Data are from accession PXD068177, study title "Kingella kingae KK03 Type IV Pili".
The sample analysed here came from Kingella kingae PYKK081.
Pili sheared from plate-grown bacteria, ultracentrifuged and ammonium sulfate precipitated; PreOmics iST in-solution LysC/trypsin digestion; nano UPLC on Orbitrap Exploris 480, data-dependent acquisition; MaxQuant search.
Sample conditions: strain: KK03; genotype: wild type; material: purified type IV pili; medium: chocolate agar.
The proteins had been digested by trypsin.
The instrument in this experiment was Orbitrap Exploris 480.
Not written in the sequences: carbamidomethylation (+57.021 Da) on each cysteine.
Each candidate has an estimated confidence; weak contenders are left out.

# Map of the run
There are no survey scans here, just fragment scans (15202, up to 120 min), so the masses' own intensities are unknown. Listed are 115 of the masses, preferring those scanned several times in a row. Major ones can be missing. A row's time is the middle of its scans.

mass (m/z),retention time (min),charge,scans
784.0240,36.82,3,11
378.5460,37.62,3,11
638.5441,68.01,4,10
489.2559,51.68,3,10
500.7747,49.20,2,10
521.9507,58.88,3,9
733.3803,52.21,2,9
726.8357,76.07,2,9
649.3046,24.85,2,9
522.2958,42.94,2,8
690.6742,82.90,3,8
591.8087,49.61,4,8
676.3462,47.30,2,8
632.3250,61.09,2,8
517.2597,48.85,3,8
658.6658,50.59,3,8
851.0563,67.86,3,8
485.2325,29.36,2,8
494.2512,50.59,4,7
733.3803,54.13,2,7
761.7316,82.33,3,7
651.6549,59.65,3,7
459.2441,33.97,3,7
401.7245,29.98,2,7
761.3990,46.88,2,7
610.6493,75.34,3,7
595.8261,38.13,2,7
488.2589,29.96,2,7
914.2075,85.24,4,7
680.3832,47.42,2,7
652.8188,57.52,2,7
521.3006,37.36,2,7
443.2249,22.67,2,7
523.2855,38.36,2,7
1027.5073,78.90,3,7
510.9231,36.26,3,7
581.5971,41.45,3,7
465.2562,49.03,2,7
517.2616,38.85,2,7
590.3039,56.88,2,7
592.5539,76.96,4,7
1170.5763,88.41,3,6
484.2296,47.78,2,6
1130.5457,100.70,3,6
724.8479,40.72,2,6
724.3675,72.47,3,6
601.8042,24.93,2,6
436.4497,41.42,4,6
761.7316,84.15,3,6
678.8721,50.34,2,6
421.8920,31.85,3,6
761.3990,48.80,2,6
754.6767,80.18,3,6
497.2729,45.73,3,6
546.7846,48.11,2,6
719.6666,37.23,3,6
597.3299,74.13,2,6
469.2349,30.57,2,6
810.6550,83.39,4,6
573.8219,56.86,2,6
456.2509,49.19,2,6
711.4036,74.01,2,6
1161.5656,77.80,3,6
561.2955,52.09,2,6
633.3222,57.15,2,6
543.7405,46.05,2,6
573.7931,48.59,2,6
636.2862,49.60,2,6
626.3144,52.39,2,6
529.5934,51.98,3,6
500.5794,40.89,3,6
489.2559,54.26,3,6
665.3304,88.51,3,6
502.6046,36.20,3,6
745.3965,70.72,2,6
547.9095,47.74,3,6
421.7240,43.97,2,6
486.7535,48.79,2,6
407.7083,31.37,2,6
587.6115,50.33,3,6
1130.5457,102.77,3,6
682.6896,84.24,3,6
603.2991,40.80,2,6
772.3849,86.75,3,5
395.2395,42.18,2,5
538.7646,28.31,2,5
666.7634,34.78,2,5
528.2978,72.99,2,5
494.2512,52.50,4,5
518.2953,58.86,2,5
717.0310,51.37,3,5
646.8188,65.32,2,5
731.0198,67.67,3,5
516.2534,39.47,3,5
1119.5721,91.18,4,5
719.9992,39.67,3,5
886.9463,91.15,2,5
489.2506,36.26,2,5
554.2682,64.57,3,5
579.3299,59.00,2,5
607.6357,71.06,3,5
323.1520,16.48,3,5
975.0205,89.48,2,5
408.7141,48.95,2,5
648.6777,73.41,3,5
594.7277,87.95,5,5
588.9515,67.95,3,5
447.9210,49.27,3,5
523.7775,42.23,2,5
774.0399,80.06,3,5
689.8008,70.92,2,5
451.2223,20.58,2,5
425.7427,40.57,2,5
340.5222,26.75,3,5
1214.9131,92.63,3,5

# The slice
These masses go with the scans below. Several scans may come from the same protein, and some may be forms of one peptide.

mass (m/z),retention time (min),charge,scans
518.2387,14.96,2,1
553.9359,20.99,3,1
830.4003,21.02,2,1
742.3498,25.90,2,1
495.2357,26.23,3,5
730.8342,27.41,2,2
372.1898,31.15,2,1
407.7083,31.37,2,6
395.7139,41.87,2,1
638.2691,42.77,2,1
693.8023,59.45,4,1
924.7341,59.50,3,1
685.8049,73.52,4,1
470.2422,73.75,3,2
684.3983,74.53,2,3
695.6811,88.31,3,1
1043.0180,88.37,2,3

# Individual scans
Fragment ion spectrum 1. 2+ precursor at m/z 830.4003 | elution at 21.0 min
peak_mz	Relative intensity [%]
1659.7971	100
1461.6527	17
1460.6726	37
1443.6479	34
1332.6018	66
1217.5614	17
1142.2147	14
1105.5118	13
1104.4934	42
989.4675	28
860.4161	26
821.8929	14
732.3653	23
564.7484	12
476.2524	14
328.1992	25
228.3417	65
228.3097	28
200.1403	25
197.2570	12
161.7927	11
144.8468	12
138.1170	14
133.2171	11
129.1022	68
Identified fragments: y4 = 476.2524, y6 = 732.3653, y7 = 860.4161, y8 = 989.4675, y9 = 1104.4934, y10 = 1217.5614, y11 = 1332.6018, y12 = 1460.6726, b2 = 200.1403, b3 = 328.1992, y12-NH3 = 1443.6479, precursor-NH3 2+ = 821.8929, precursor = 1659.7971
Candidate: AKQDLDEQQQETAR, 99%
Protein: Lipoprotein (NCTC10529_02023, A0AAX2J6Y5)

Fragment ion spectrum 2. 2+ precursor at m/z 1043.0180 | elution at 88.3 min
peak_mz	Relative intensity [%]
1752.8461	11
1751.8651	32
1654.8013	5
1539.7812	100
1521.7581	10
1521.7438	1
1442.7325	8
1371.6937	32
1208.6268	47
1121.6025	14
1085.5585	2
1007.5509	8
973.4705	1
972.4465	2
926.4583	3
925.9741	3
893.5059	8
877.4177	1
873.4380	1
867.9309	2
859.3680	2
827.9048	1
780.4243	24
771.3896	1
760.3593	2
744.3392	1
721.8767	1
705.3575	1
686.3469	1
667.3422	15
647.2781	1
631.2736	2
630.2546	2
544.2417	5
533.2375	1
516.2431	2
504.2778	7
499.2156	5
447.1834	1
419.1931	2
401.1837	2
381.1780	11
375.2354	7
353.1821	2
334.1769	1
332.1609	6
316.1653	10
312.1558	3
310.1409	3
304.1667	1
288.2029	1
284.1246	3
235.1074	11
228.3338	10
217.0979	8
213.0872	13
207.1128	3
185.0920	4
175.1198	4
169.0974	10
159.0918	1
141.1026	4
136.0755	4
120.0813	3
Identified fragments: y1 = 175.1198, y2 = 288.2029, y3 = 375.2354, y4 = 504.2778, y5 = 667.3422, y6 = 780.4243, y7 = 893.5059, y8 = 1007.5509, y9 = 1121.6025, y10 = 1208.6268, y11 = 1371.6937, y11 2+ = 686.3469, y12 = 1442.7325, y12 2+ = 721.8767, y13 = 1539.7812, y14 = 1654.8013, y14 2+ = 827.9048, y15 = 1751.8651, y16 2+ = 925.9741, b2 = 235.1074, b3 = 334.1769, b8 = 877.4177, y13-H2O = 1521.7581, y15-NH3 2+ = 867.9309, b2-H2O = 217.0979, b3-H2O = 316.1653, a2 = 207.1128, internal-PA-CO = 141.1026, internal-PA = 169.0974, internal-PD-CO = 185.0920, internal-PD = 213.0872, internal-DPA = 284.1246, internal-PDP = 310.1409, internal-VPD = 312.1558, internal-PAY = 332.1609, internal-PDPA = 381.1780, internal-PAYS = 419.1931, internal-PAYSN = 533.2375, internal-PDPAY = 544.2417, internal-PDPAYS = 631.2736, internal-PAYSNN = 647.2781, F immonium = 120.0813, Y immonium = 136.0755
Candidate: FSVPDPAYSNNILYESIR, 99%
Protein: PilC2 (pilC2, B6SE68)

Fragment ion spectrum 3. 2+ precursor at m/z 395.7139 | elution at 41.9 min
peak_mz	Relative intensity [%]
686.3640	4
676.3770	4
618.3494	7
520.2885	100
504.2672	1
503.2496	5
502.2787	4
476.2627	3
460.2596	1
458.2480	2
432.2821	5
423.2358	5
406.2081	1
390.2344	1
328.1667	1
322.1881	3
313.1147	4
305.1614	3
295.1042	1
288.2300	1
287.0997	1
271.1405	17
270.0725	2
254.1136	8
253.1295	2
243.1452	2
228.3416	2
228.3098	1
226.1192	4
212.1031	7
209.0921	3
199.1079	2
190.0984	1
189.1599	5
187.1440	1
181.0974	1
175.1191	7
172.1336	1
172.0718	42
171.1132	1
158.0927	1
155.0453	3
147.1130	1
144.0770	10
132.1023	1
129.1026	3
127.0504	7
Identified fragments: y1 = 175.1191, y2 = 322.1881, y3 = 423.2358, y4 = 520.2885, y6 = 676.3770, b2 = 172.0718, b3 = 271.1405, y1-NH3 = 158.0927, y2-NH3 = 305.1614, y3-NH3 = 406.2081, y4-H2O = 502.2787, b2-NH3 = 155.0453, b3-H2O = 253.1295, b3-NH3 = 254.1136, a2 = 144.0770, a3 = 243.1452, internal-PT-CO = 171.1132, internal-PT-H2O = 181.0974, internal-PT = 199.1079
Candidate: NGVPTFR, 99%
Protein: Lipoprotein (NCTC10529_02023, A0AAX2J6Y5)

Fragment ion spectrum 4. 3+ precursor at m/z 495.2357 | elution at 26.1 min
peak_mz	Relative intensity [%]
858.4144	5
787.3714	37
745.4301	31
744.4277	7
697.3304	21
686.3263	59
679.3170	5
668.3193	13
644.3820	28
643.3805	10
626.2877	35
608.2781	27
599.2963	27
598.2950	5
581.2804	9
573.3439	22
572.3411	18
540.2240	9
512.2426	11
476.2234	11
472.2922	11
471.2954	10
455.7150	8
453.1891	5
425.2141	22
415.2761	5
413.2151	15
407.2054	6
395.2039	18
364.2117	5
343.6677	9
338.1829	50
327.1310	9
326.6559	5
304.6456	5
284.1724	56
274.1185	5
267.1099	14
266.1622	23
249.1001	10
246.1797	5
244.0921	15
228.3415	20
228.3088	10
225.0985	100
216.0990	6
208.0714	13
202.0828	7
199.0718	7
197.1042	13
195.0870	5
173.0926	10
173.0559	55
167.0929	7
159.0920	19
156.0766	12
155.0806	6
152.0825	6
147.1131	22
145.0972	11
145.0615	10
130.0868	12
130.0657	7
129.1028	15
Identified fragments: y1 = 147.1131, y2 = 284.1724, y3 = 413.2151, y4 = 599.2963, y5 = 686.3263, y5 2+ = 343.6677, y6 = 787.3714, y7 = 858.4144, b2 = 225.0985, b3 = 338.1829, b4 = 425.2141, b5 = 512.2426, b6 = 626.2877, b7 = 697.3304, y1-H2O = 129.1028, y1-NH3 = 130.0868, y2-H2O = 266.1622, y3-H2O = 395.2039, y4-H2O = 581.2804, y5-H2O = 668.3193, b4-H2O = 407.2054, b6-H2O = 608.2781, b6-H2O 2+ = 304.6456, b7-H2O = 679.3170, a2 = 197.1042, a6 = 598.2950, internal-AT-CO = 145.0972, internal-AT-H2O = 155.0806, internal-AT = 173.0926, internal-SN = 202.0828, internal-EH-H2O = 249.1001, internal-EH = 267.1099, internal-SW = 274.1185, internal-WEH = 453.1891, internal-SWEH = 540.2240, W immonium = 159.0920
Candidate: SHISSNATSWEHK, 99%
Protein: Lipoprotein (NCTC10529_02023, A0AAX2J6Y5)
Looks chimeric with: DGATATGPAVK/2 at m/z 494.26, with b2 = 173.0559, b3 = 244.0921, y2 = 246.1797, y5 = 471.2954, y6 = 572.3411, y7 = 643.3805, y8 = 744.4277

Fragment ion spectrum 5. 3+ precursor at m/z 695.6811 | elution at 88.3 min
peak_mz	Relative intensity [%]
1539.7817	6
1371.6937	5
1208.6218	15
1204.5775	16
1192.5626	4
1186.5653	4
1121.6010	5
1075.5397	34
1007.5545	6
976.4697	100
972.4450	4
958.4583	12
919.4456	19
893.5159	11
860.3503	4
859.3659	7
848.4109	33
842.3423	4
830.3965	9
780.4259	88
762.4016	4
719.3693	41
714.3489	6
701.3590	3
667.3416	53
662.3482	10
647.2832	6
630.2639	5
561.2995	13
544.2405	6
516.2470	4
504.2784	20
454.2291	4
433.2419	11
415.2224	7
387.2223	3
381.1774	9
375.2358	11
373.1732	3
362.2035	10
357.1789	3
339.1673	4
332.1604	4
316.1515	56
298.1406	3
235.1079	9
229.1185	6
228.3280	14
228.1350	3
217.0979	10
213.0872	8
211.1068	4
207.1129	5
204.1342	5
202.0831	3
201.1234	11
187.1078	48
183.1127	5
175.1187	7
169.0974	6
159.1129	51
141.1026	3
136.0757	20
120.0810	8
Same neutral mass as scan 2, in a different charge state and at about the same time. Shared peaks include that scan's y5, y6, y7, y8, y9, y10, y11 and y13.
Identified fragments: y1 = 175.1187, y3 = 375.2358, y4 = 504.2784, y5 = 667.3416, y6 = 780.4259, y7 = 893.5159, y8 = 1007.5545, y9 = 1121.6010, y9 2+ = 561.2995, y10 = 1208.6218, y11 = 1371.6937, y13 = 1539.7817, b2 = 235.1079, b7 = 714.3489, b2-H2O = 217.0979, a2 = 207.1129, internal-PAY = 332.1604, internal-PDPA = 381.1774, internal-PDPAY = 544.2405, internal-PAYSNN = 647.2832, F immonium = 120.0810, Y immonium = 136.0757
Candidate: FSVPDPAYSNNILYESIR, 99%
Protein: PilC2 (pilC2, B6SE68)
Looks chimeric with: SVEVGAEGTGAAGTGK/2 at m/z 695.84, with b2 = 187.1078, y2 = 204.1342, b3 = 316.1515, y4 = 362.2035, b4 = 415.2224, y5 = 433.2419, y8 = 662.3482, y9 = 719.3693, y10 = 848.4109, y11 = 919.4456, y12 = 976.4697, y13 = 1075.5397, y14 = 1204.5775

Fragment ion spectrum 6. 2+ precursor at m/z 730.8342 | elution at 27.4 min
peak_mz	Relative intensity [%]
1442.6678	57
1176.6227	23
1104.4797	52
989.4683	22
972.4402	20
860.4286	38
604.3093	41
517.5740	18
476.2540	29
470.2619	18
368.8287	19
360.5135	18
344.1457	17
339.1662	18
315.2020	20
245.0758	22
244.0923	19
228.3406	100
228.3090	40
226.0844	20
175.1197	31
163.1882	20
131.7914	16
Against scan 1, the neutral mass is about 199.13 Da lighter. Shared peaks include that scan's y4, y7, y8 and y9.
Identified fragments: y1 = 175.1197, y4 = 476.2540, y5 = 604.3093, y7 = 860.4286, y8 = 989.4683, y9 = 1104.4797, b2 = 244.0923, y8-NH3 = 972.4402, b2-H2O = 226.0844, b3-H2O = 339.1662, internal-DE = 245.0758, internal-DLD = 344.1457
Candidate: QDLDEQQQETAR, 99%
Protein: Lipoprotein (NCTC10529_02023, A0AAX2J6Y5)

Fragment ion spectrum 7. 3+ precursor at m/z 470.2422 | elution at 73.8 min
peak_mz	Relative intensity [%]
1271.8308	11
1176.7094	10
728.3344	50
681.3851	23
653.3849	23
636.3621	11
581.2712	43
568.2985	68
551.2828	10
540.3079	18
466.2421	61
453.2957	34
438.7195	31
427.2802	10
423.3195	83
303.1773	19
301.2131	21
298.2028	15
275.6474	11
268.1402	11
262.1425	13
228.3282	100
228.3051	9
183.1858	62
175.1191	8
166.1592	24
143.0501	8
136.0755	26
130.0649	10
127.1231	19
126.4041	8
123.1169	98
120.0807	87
Identified fragments: y1 = 175.1191, y3 = 303.1773, y4 = 466.2421, y5 = 581.2712, y6 = 728.3344, b4 = 568.2985, b5 = 681.3851, b2-NH3 = 268.1402, b4-H2O 2+ = 275.6474, a4 = 540.3079, a5 = 653.3849, F immonium = 120.0807, Y immonium = 136.0755
Candidate: QRPWIFDYAGR, 99%
Protein: PilC2 (pilC2, B6SE68)

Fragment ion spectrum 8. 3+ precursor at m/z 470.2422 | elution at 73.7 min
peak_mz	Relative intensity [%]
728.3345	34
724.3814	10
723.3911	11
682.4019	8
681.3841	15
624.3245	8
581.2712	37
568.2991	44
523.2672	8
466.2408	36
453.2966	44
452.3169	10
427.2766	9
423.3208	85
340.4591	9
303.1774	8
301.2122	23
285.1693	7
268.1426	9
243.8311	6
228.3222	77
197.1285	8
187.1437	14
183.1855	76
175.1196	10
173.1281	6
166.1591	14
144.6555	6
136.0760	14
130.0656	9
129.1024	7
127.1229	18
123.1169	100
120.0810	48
The same precursor as scan 7 and at about the same time. Recurring here: scan 7's b4, b5, y1, y3, y4, y5 and y6.
Identified fragments: y1 = 175.1196, y3 = 303.1774, y4 = 466.2408, y5 = 581.2712, y6 = 728.3345, b2 = 285.1693, b4 = 568.2991, b5 = 681.3841, b2-NH3 = 268.1426, F immonium = 120.0810, Y immonium = 136.0760
Candidate: QRPWIFDYAGR, 99%
Protein: PilC2 (pilC2, B6SE68)

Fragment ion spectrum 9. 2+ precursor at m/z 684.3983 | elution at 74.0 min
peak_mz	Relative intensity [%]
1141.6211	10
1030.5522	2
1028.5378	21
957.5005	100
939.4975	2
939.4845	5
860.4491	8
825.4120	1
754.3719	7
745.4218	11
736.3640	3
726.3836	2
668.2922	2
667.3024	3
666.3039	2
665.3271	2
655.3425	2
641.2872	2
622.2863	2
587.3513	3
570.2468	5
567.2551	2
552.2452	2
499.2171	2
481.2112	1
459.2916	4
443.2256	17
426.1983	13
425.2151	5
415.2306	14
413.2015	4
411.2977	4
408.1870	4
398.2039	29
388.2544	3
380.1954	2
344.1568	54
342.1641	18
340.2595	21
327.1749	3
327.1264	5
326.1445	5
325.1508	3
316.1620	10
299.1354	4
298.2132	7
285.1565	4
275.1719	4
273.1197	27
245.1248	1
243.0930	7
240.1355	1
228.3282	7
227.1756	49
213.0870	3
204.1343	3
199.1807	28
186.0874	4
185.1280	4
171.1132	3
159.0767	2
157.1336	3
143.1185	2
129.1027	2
Identified fragments: y2 = 204.1343, y3 = 275.1719, y4 = 388.2544, y5 = 459.2916, y6 = 587.3513, y8 = 745.4218, y9 = 860.4491, y10 = 957.5005, y11 = 1028.5378, y12 = 1141.6211, b2 = 227.1756, b3 = 340.2595, b4 = 411.2977, y1-H2O = 129.1027, y10-H2O = 939.4845, a2 = 199.1807, internal-LA-CO = 157.1336, internal-GT = 159.0767, internal-LA = 185.1280, internal-PD = 213.0870, internal-LLA = 298.2132, internal-PDGTQ = 499.2171
Candidate: LLLAPDGTQALAGK, 99%
Protein: PilC2 (pilC2, B6SE68)

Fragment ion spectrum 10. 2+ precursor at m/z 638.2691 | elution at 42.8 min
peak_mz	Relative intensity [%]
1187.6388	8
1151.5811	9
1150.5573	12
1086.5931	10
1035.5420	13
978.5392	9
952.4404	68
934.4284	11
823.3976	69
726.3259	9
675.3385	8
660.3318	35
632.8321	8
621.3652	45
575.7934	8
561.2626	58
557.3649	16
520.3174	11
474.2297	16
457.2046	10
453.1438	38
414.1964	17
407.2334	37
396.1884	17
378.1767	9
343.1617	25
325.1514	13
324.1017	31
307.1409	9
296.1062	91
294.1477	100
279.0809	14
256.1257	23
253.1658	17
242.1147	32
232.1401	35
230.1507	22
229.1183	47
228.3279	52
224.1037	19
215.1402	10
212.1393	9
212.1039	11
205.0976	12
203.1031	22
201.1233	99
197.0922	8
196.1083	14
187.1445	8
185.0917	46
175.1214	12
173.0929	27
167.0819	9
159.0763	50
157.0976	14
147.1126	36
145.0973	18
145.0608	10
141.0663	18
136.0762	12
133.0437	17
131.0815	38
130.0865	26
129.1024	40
Identified fragments: y1 = 175.1214, y4 = 474.2297, y5 = 561.2626, y6 = 660.3318, y7 = 823.3976, y8 = 952.4404, b2 = 324.1017, b3 = 453.1438, y4-NH3 = 457.2046, y8-H2O = 934.4284, a1 = 133.0437, a2 = 296.1062, Y immonium = 136.0762
Candidate: CYEYVSPSDR, 99%
Protein: PilC2 (pilC2, B6SE68)

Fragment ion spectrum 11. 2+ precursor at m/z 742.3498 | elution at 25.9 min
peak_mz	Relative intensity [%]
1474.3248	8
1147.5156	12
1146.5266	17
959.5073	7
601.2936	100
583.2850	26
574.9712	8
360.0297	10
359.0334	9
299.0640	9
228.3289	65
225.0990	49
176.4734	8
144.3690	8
Identified fragments: y10 = 1146.5266, b2 = 225.0990
Candidate: SHISSNATSWEHK, 60%
Protein: Lipoprotein (NCTC10529_02023, A0AAX2J6Y5), if the peptide is right

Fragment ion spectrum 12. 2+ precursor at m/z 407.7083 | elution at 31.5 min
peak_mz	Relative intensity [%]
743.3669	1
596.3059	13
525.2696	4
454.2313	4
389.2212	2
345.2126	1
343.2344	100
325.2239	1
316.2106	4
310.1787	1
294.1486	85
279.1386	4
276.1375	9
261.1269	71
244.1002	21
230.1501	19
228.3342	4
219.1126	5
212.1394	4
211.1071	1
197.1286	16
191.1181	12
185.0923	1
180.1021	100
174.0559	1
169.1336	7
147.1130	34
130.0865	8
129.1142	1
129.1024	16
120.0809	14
Identified fragments: y1 = 147.1130, y2 = 310.1787, y4 = 454.2313, y5 = 525.2696, y6 = 596.3059, y7 = 743.3669, b2 = 219.1126, y1-H2O = 129.1024, y1-NH3 = 130.0865, a2 = 191.1181, F immonium = 120.0809
Candidate: AFAASGYK, 99%
Protein: PilC2 (pilC2, B6SE68)

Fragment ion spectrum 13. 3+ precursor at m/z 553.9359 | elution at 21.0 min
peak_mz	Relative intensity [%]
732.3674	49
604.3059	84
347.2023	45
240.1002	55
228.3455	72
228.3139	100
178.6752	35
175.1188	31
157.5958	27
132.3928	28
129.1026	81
Identified fragments: y1 = 175.1188, y3 = 347.2023, y5 = 604.3059, y6 = 732.3674
Candidate: AKQDLDEQQQETAR, 90%
Protein: Lipoprotein (NCTC10529_02023, A0AAX2J6Y5)

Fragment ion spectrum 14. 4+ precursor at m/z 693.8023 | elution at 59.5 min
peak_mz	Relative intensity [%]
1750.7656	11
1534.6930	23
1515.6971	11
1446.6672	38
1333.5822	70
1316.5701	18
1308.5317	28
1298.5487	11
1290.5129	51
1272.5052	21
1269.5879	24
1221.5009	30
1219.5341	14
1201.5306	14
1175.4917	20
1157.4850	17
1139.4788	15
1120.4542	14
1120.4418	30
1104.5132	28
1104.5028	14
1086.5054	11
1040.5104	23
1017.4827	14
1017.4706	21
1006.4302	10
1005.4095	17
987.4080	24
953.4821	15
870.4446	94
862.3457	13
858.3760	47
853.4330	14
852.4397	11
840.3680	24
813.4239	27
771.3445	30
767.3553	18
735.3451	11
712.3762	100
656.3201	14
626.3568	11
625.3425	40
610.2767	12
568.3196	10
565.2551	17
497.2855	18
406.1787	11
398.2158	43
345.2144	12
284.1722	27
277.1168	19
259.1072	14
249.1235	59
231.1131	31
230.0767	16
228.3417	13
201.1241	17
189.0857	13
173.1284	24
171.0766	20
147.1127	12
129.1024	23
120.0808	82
Identified fragments: y1 = 147.1127, y2 = 284.1722, y3 = 398.2158, y4 = 497.2855, y5 = 568.3196, y6 = 625.3425, y7 = 712.3762, y8 = 813.4239, y9 = 870.4446, y10 = 1017.4827, y11 = 1104.5132, y12 = 1219.5341, y12 2+ = 610.2767, y13 = 1333.5822, y14 = 1446.6672, y15 2+ = 767.3553, b2 = 277.1168, y1-H2O = 129.1024, y9-H2O = 852.4397, y10-CH4SO = 953.4821, y11-CH4SO = 1040.5104, y11-H2O = 1086.5054, y12-H2O = 1201.5306, y13-CH4SO = 1269.5879, y15-H2O = 1515.6971, b2-H2O = 259.1072, b3-H2O = 406.1787, b5-H2O = 656.3201, b6-H2O = 771.3445, b7-H2O = 858.3760, b8-H2O = 1005.4095, b9-H2O = 1120.4418, b10-H2O = 1221.5009, b11-H2O = 1308.5317, a2 = 249.1235, internal-TS-H2O = 171.0766, internal-SL-CO = 173.1284, internal-TS = 189.0857, internal-SL = 201.1241, internal-ND = 230.0767, F immonium = 120.0808
Candidate: EFFLHDSM(+15.99)DTSLNDSM(+15.99)GTSGAVNHK, 99%
Protein: PilC2 (pilC2, B6SE68)

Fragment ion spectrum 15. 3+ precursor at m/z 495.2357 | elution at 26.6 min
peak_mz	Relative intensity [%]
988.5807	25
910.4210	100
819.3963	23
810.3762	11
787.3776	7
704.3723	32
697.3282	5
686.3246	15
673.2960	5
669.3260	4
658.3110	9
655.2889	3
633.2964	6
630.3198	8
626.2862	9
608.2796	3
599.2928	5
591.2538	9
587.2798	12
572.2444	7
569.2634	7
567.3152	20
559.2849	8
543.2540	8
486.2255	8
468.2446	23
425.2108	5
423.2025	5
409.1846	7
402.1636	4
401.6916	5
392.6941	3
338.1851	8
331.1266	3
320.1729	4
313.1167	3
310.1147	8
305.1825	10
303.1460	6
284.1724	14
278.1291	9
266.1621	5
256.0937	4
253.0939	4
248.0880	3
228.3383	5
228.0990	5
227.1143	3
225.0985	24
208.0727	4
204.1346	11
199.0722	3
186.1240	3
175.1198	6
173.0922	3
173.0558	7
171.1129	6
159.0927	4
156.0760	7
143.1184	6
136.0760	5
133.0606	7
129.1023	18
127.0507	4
Same precursor as scan 4. Shared peaks include scan 4's b3, b4, b6, b7, y2, y4, y5 and y6.
Identified fragments: y2 = 284.1724, y4 = 599.2928, y5 = 686.3246, y6 = 787.3776, b2 = 225.0985, b3 = 338.1851, b4 = 425.2108, b6 = 626.2862, b7 = 697.3282, y1-H2O = 129.1023, y2-H2O = 266.1621, b3-H2O = 320.1729, b6-H2O = 608.2796, W immonium = 159.0927
Candidate: SHISSNATSWEHK, 99%
Protein: Lipoprotein (NCTC10529_02023, A0AAX2J6Y5)

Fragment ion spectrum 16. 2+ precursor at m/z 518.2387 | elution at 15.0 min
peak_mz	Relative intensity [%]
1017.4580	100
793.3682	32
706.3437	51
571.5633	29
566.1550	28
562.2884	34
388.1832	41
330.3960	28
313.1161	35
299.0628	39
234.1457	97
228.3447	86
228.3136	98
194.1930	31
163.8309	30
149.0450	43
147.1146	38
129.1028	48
Identified fragments: y1 = 147.1146, y2 = 234.1457, y5 = 562.2884, y7 = 706.3437, y8 = 793.3682, y1-H2O = 129.1028, y8-H2O 2+ = 388.1832, b3-NH3 = 313.1161
Candidate: QNSGSDNVSK, 99%
Protein: PilC2 (pilC2, B6SE68)

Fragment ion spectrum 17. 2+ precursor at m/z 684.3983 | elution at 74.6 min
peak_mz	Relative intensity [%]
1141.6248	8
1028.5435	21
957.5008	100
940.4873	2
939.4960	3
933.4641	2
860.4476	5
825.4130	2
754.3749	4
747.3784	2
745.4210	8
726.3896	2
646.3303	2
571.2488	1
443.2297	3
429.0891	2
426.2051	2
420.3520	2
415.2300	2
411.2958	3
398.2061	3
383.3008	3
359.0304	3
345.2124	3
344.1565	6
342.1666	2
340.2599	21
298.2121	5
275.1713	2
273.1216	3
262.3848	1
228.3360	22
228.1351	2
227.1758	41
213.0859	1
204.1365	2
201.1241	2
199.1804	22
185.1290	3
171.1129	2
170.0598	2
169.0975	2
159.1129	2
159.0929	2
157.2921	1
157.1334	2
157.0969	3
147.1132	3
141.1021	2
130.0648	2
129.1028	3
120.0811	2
The same precursor as scan 9. Shared peaks include scan 9's b4, y2, y3, y8, y9, y10, y11 and y12.
Identified fragments: y1 = 147.1132, y2 = 204.1365, y3 = 275.1713, y8 = 745.4210, y9 = 860.4476, y10 = 957.5008, y11 = 1028.5435, y12 = 1141.6248, b2 = 227.1758, b3 = 340.2599, b4 = 411.2958, y1-H2O = 129.1028, y10-H2O = 939.4960, a2 = 199.1804, a4 = 383.3008, internal-AP-CO = 141.1021, internal-LA-CO = 157.1334, internal-AP = 169.0975, internal-LA = 185.1290, internal-PD = 213.0859, internal-LLA = 298.2121
Candidate: LLLAPDGTQALAGK, 99%
Protein: PilC2 (pilC2, B6SE68)

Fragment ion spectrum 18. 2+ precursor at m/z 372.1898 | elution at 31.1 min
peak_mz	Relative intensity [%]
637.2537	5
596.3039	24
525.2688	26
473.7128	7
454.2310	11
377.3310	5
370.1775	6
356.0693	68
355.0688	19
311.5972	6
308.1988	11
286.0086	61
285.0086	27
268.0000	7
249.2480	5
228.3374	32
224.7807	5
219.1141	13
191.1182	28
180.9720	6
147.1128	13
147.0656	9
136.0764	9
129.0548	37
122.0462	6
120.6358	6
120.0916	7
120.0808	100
Against scan 12, the neutral mass is about 71.04 Da lighter. The peaks in common include that scan's y1, y4, y5 and y6.
Identified fragments: y1 = 147.1128, y4 = 454.2310, y5 = 525.2688, y6 = 596.3039, b2 = 219.1141, a2 = 191.1182, F immonium = 120.0808, Y immonium = 136.0764
Candidate: FAASGYK, 95%
Protein: PilC2 (pilC2, B6SE68)

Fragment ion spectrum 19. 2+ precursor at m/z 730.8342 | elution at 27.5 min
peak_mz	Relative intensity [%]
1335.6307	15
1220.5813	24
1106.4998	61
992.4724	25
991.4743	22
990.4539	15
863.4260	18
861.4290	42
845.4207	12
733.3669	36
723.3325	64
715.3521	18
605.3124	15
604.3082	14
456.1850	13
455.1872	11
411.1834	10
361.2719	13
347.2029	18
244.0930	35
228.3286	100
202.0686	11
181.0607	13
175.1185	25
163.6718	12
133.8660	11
Same precursor as scan 6 and at about the same time. Recurring here: that scan's b2, y1 and y5.
Identified fragments: y1 = 175.1185, y3 = 347.2029, y5 = 604.3082, b2 = 244.0930
Candidate: QDLDEQQQETAR, 90%
Protein: Lipoprotein (NCTC10529_02023, A0AAX2J6Y5)

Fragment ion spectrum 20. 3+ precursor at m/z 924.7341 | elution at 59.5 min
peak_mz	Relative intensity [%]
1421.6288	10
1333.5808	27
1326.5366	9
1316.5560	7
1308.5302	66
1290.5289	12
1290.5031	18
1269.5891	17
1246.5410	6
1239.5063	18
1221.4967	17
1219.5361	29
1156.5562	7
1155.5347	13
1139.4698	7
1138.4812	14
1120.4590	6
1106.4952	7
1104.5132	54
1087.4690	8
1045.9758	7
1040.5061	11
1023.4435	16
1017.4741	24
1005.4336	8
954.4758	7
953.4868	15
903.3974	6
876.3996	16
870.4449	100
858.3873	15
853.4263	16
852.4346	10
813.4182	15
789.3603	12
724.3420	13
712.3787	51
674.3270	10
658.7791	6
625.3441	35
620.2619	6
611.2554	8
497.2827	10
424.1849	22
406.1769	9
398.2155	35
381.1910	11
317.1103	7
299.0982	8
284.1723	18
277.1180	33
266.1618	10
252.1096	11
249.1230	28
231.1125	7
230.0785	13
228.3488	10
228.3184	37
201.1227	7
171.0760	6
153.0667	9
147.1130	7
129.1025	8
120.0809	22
The same neutral mass as scan 14, at another charge and at about the same time. Shared peaks include that scan's y6, y7, y8, y9, y10, y11, y12 and y13.
Identified fragments: y1 = 147.1130, y2 = 284.1723, y3 = 398.2155, y4 = 497.2827, y6 = 625.3441, y7 = 712.3787, y8 = 813.4182, y9 = 870.4449, y10 = 1017.4741, y11 = 1104.5132, y12 = 1219.5361, y13 = 1333.5808, b2 = 277.1180, b3 = 424.1849, b5 = 674.3270, b6 = 789.3603, b7 = 876.3996, b8 = 1023.4435, b10 = 1239.5063, b10 2+ = 620.2619, b11 = 1326.5366, b21 2+ = 1138.4812, y1-H2O = 129.1025, y2-H2O = 266.1618, y3-NH3 = 381.1910, y9-H2O = 852.4346, y9-NH3 = 853.4263, y10-CH4SO = 953.4868, y11-NH3 = 1087.4690, y12-CH4SO = 1155.5347, y13-CH4SO = 1269.5891, y13-NH3 = 1316.5560, y13-NH3 2+ = 658.7791, b3-H2O = 406.1769, b7-H2O = 858.3873, b9-H2O = 1120.4590, b10-H2O = 1221.4967, b10-H2O 2+ = 611.2554, b11-H2O = 1308.5302, b12-H2O = 1421.6288, a2 = 249.1230, precursor-CH4SO 3+ = 903.3974, internal-SL = 201.1227, internal-ND = 230.0785, internal-NH = 252.1096, internal-NDS-H2O = 299.0982, internal-NDS = 317.1103, F immonium = 120.0809
Candidate: EFFLHDSM(+15.99)DTSLNDSM(+15.99)GTSGAVNHK, 99%
Protein: PilC2 (pilC2, B6SE68)

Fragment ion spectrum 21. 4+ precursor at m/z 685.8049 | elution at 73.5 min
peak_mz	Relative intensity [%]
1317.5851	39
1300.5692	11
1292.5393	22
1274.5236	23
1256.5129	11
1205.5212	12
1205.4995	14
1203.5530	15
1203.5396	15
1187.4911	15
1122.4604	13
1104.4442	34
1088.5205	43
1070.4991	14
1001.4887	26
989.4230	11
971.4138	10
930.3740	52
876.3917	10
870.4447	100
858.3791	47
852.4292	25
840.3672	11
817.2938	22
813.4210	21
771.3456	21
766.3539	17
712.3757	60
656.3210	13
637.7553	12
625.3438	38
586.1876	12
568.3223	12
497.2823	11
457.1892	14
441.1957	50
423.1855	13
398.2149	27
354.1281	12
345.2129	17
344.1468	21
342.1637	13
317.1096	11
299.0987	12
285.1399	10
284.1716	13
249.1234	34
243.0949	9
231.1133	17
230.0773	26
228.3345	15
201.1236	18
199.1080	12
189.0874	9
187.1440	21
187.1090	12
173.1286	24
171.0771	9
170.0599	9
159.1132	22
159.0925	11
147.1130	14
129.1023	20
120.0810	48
Against scan 14, the neutral mass is about 31.99 Da lighter. The peaks in common include that scan's y2, y3, y4, y5, y6, y7, y8 and y9.
Identified fragments: y1 = 147.1130, y2 = 284.1716, y3 = 398.2149, y4 = 497.2823, y5 = 568.3223, y6 = 625.3438, y7 = 712.3757, y8 = 813.4210, y9 = 870.4447, y10 = 1001.4887, y11 = 1088.5205, y12 = 1203.5396, y13 = 1317.5851, b7 = 876.3917, b9 = 1122.4604, y1-H2O = 129.1023, y9-H2O = 852.4292, y11-H2O = 1070.4991, y13-NH3 = 1300.5692, b5-H2O = 656.3210, b6-H2O = 771.3456, b7-H2O = 858.3791, b8-H2O = 989.4230, b9-H2O = 1104.4442, b10-H2O = 1205.4995, b11-H2O = 1292.5393, a2 = 249.1234, internal-TS-H2O = 171.0771, internal-SL-CO = 173.1286, internal-TS = 189.0874, internal-SL = 201.1236, internal-ND = 230.0773, internal-NDS-H2O = 299.0987, internal-NDS = 317.1096, F immonium = 120.0810
Candidate: EFFLHDSMDTSLNDSMGTSGAVNHK, 99%
Protein: PilC2 (pilC2, B6SE68)

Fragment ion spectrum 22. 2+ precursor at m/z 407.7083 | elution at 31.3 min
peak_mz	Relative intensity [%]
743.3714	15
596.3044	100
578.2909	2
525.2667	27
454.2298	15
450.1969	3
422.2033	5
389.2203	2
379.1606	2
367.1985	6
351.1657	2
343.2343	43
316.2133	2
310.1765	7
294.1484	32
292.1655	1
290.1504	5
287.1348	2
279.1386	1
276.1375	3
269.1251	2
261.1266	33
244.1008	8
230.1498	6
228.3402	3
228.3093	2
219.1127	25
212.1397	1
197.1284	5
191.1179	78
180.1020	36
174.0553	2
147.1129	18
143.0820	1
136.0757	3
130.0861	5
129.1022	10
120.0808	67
Same precursor as scan 12 and at about the same time. Recurring here: that scan's b2, y1, y2, y4, y5, y6 and y7.
Identified fragments: y1 = 147.1129, y2 = 310.1765, y3 = 367.1985, y4 = 454.2298, y5 = 525.2667, y6 = 596.3044, y7 = 743.3714, b2 = 219.1127, b3 = 290.1504, y1-H2O = 129.1022, y1-NH3 = 130.0861, y2-H2O = 292.1655, y6-H2O = 578.2909, a2 = 191.1179, internal-AA = 143.0820, internal-AASG = 287.1348, internal-ASGY = 379.1606, F immonium = 120.0808, Y immonium = 136.0757
Candidate: AFAASGYK, 99%
Protein: PilC2 (pilC2, B6SE68)

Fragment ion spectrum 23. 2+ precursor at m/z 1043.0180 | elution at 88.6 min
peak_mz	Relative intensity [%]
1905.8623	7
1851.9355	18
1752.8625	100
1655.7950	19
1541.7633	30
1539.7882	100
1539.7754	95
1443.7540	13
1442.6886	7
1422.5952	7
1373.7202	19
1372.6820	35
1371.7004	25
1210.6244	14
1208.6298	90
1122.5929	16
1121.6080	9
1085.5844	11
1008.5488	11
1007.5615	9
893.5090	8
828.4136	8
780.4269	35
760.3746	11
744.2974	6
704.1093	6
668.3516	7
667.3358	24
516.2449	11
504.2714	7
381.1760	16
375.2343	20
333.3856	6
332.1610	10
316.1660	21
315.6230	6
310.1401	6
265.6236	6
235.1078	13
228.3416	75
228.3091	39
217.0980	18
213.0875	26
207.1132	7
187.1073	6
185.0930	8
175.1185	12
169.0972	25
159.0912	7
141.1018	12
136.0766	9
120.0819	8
The same precursor as scan 2 and at about the same time. The peaks in common include that scan's y5, y6, y7, y8, y9, y10, y11 and y13.
Identified fragments: y1 = 175.1185, y3 = 375.2343, y4 = 504.2714, y5 = 667.3358, y6 = 780.4269, y7 = 893.5090, y8 = 1007.5615, y9 = 1121.6080, y10 = 1208.6298, y11 = 1371.7004, y13 = 1539.7754, b2 = 235.1078, b2-H2O = 217.0980, b3-H2O = 316.1660, a2 = 207.1132, internal-PDP = 310.1401, internal-PAY = 332.1610, internal-PDPA = 381.1760, F immonium = 120.0819, Y immonium = 136.0766
Candidate: FSVPDPAYSNNILYESIR, 99%
Protein: PilC2 (pilC2, B6SE68)

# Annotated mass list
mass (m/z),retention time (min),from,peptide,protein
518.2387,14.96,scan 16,QNSGSDNVSK,pilC2
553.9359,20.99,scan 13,AKQDLDEQQQETAR,Lipoprotein (A0AAX2J6Y5)
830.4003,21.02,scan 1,AKQDLDEQQQETAR,Lipoprotein (A0AAX2J6Y5)
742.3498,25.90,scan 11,SHISSNATSWEHK (uncertain),"Lipoprotein (A0AAX2J6Y5), if the peptide is right"
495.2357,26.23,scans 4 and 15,SHISSNATSWEHK,Lipoprotein (A0AAX2J6Y5)
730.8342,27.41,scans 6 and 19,QDLDEQQQETAR,Lipoprotein (A0AAX2J6Y5)
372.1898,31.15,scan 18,FAASGYK,pilC2
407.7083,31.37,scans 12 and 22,AFAASGYK,pilC2
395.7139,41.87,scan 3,NGVPTFR,Lipoprotein (A0AAX2J6Y5)
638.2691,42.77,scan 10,CYEYVSPSDR,pilC2
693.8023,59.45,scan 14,EFFLHDSM(+15.99)DTSLNDSM(+15.99)GTSGAVNHK,pilC2
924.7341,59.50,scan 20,EFFLHDSM(+15.99)DTSLNDSM(+15.99)GTSGAVNHK,pilC2
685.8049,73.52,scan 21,EFFLHDSMDTSLNDSMGTSGAVNHK,pilC2
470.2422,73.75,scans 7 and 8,QRPWIFDYAGR,pilC2
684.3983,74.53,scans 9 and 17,LLLAPDGTQALAGK,pilC2
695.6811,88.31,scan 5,FSVPDPAYSNNILYESIR,pilC2
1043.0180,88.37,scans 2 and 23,FSVPDPAYSNNILYESIR,pilC2

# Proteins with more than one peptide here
- Scans 1, 3, 4, 6, 13, 15 and 19: 4 peptides of Lipoprotein (NCTC10529_02023, A0AAX2J6Y5). These scans cover residues 22-34, 41-54 and 64-70 of its 70 residues. Scan 11 may belong here too.
- Scans 2, 5, 7, 8, 9, 10, 12, 14, 16, 17, 18, 20, 21, 22 and 23: 8 peptides of PilC2 (pilC2, B6SE68). These scans cover residues 96-105, 110-127, 133-157, 159-176 and 179-203 of its 1502 residues.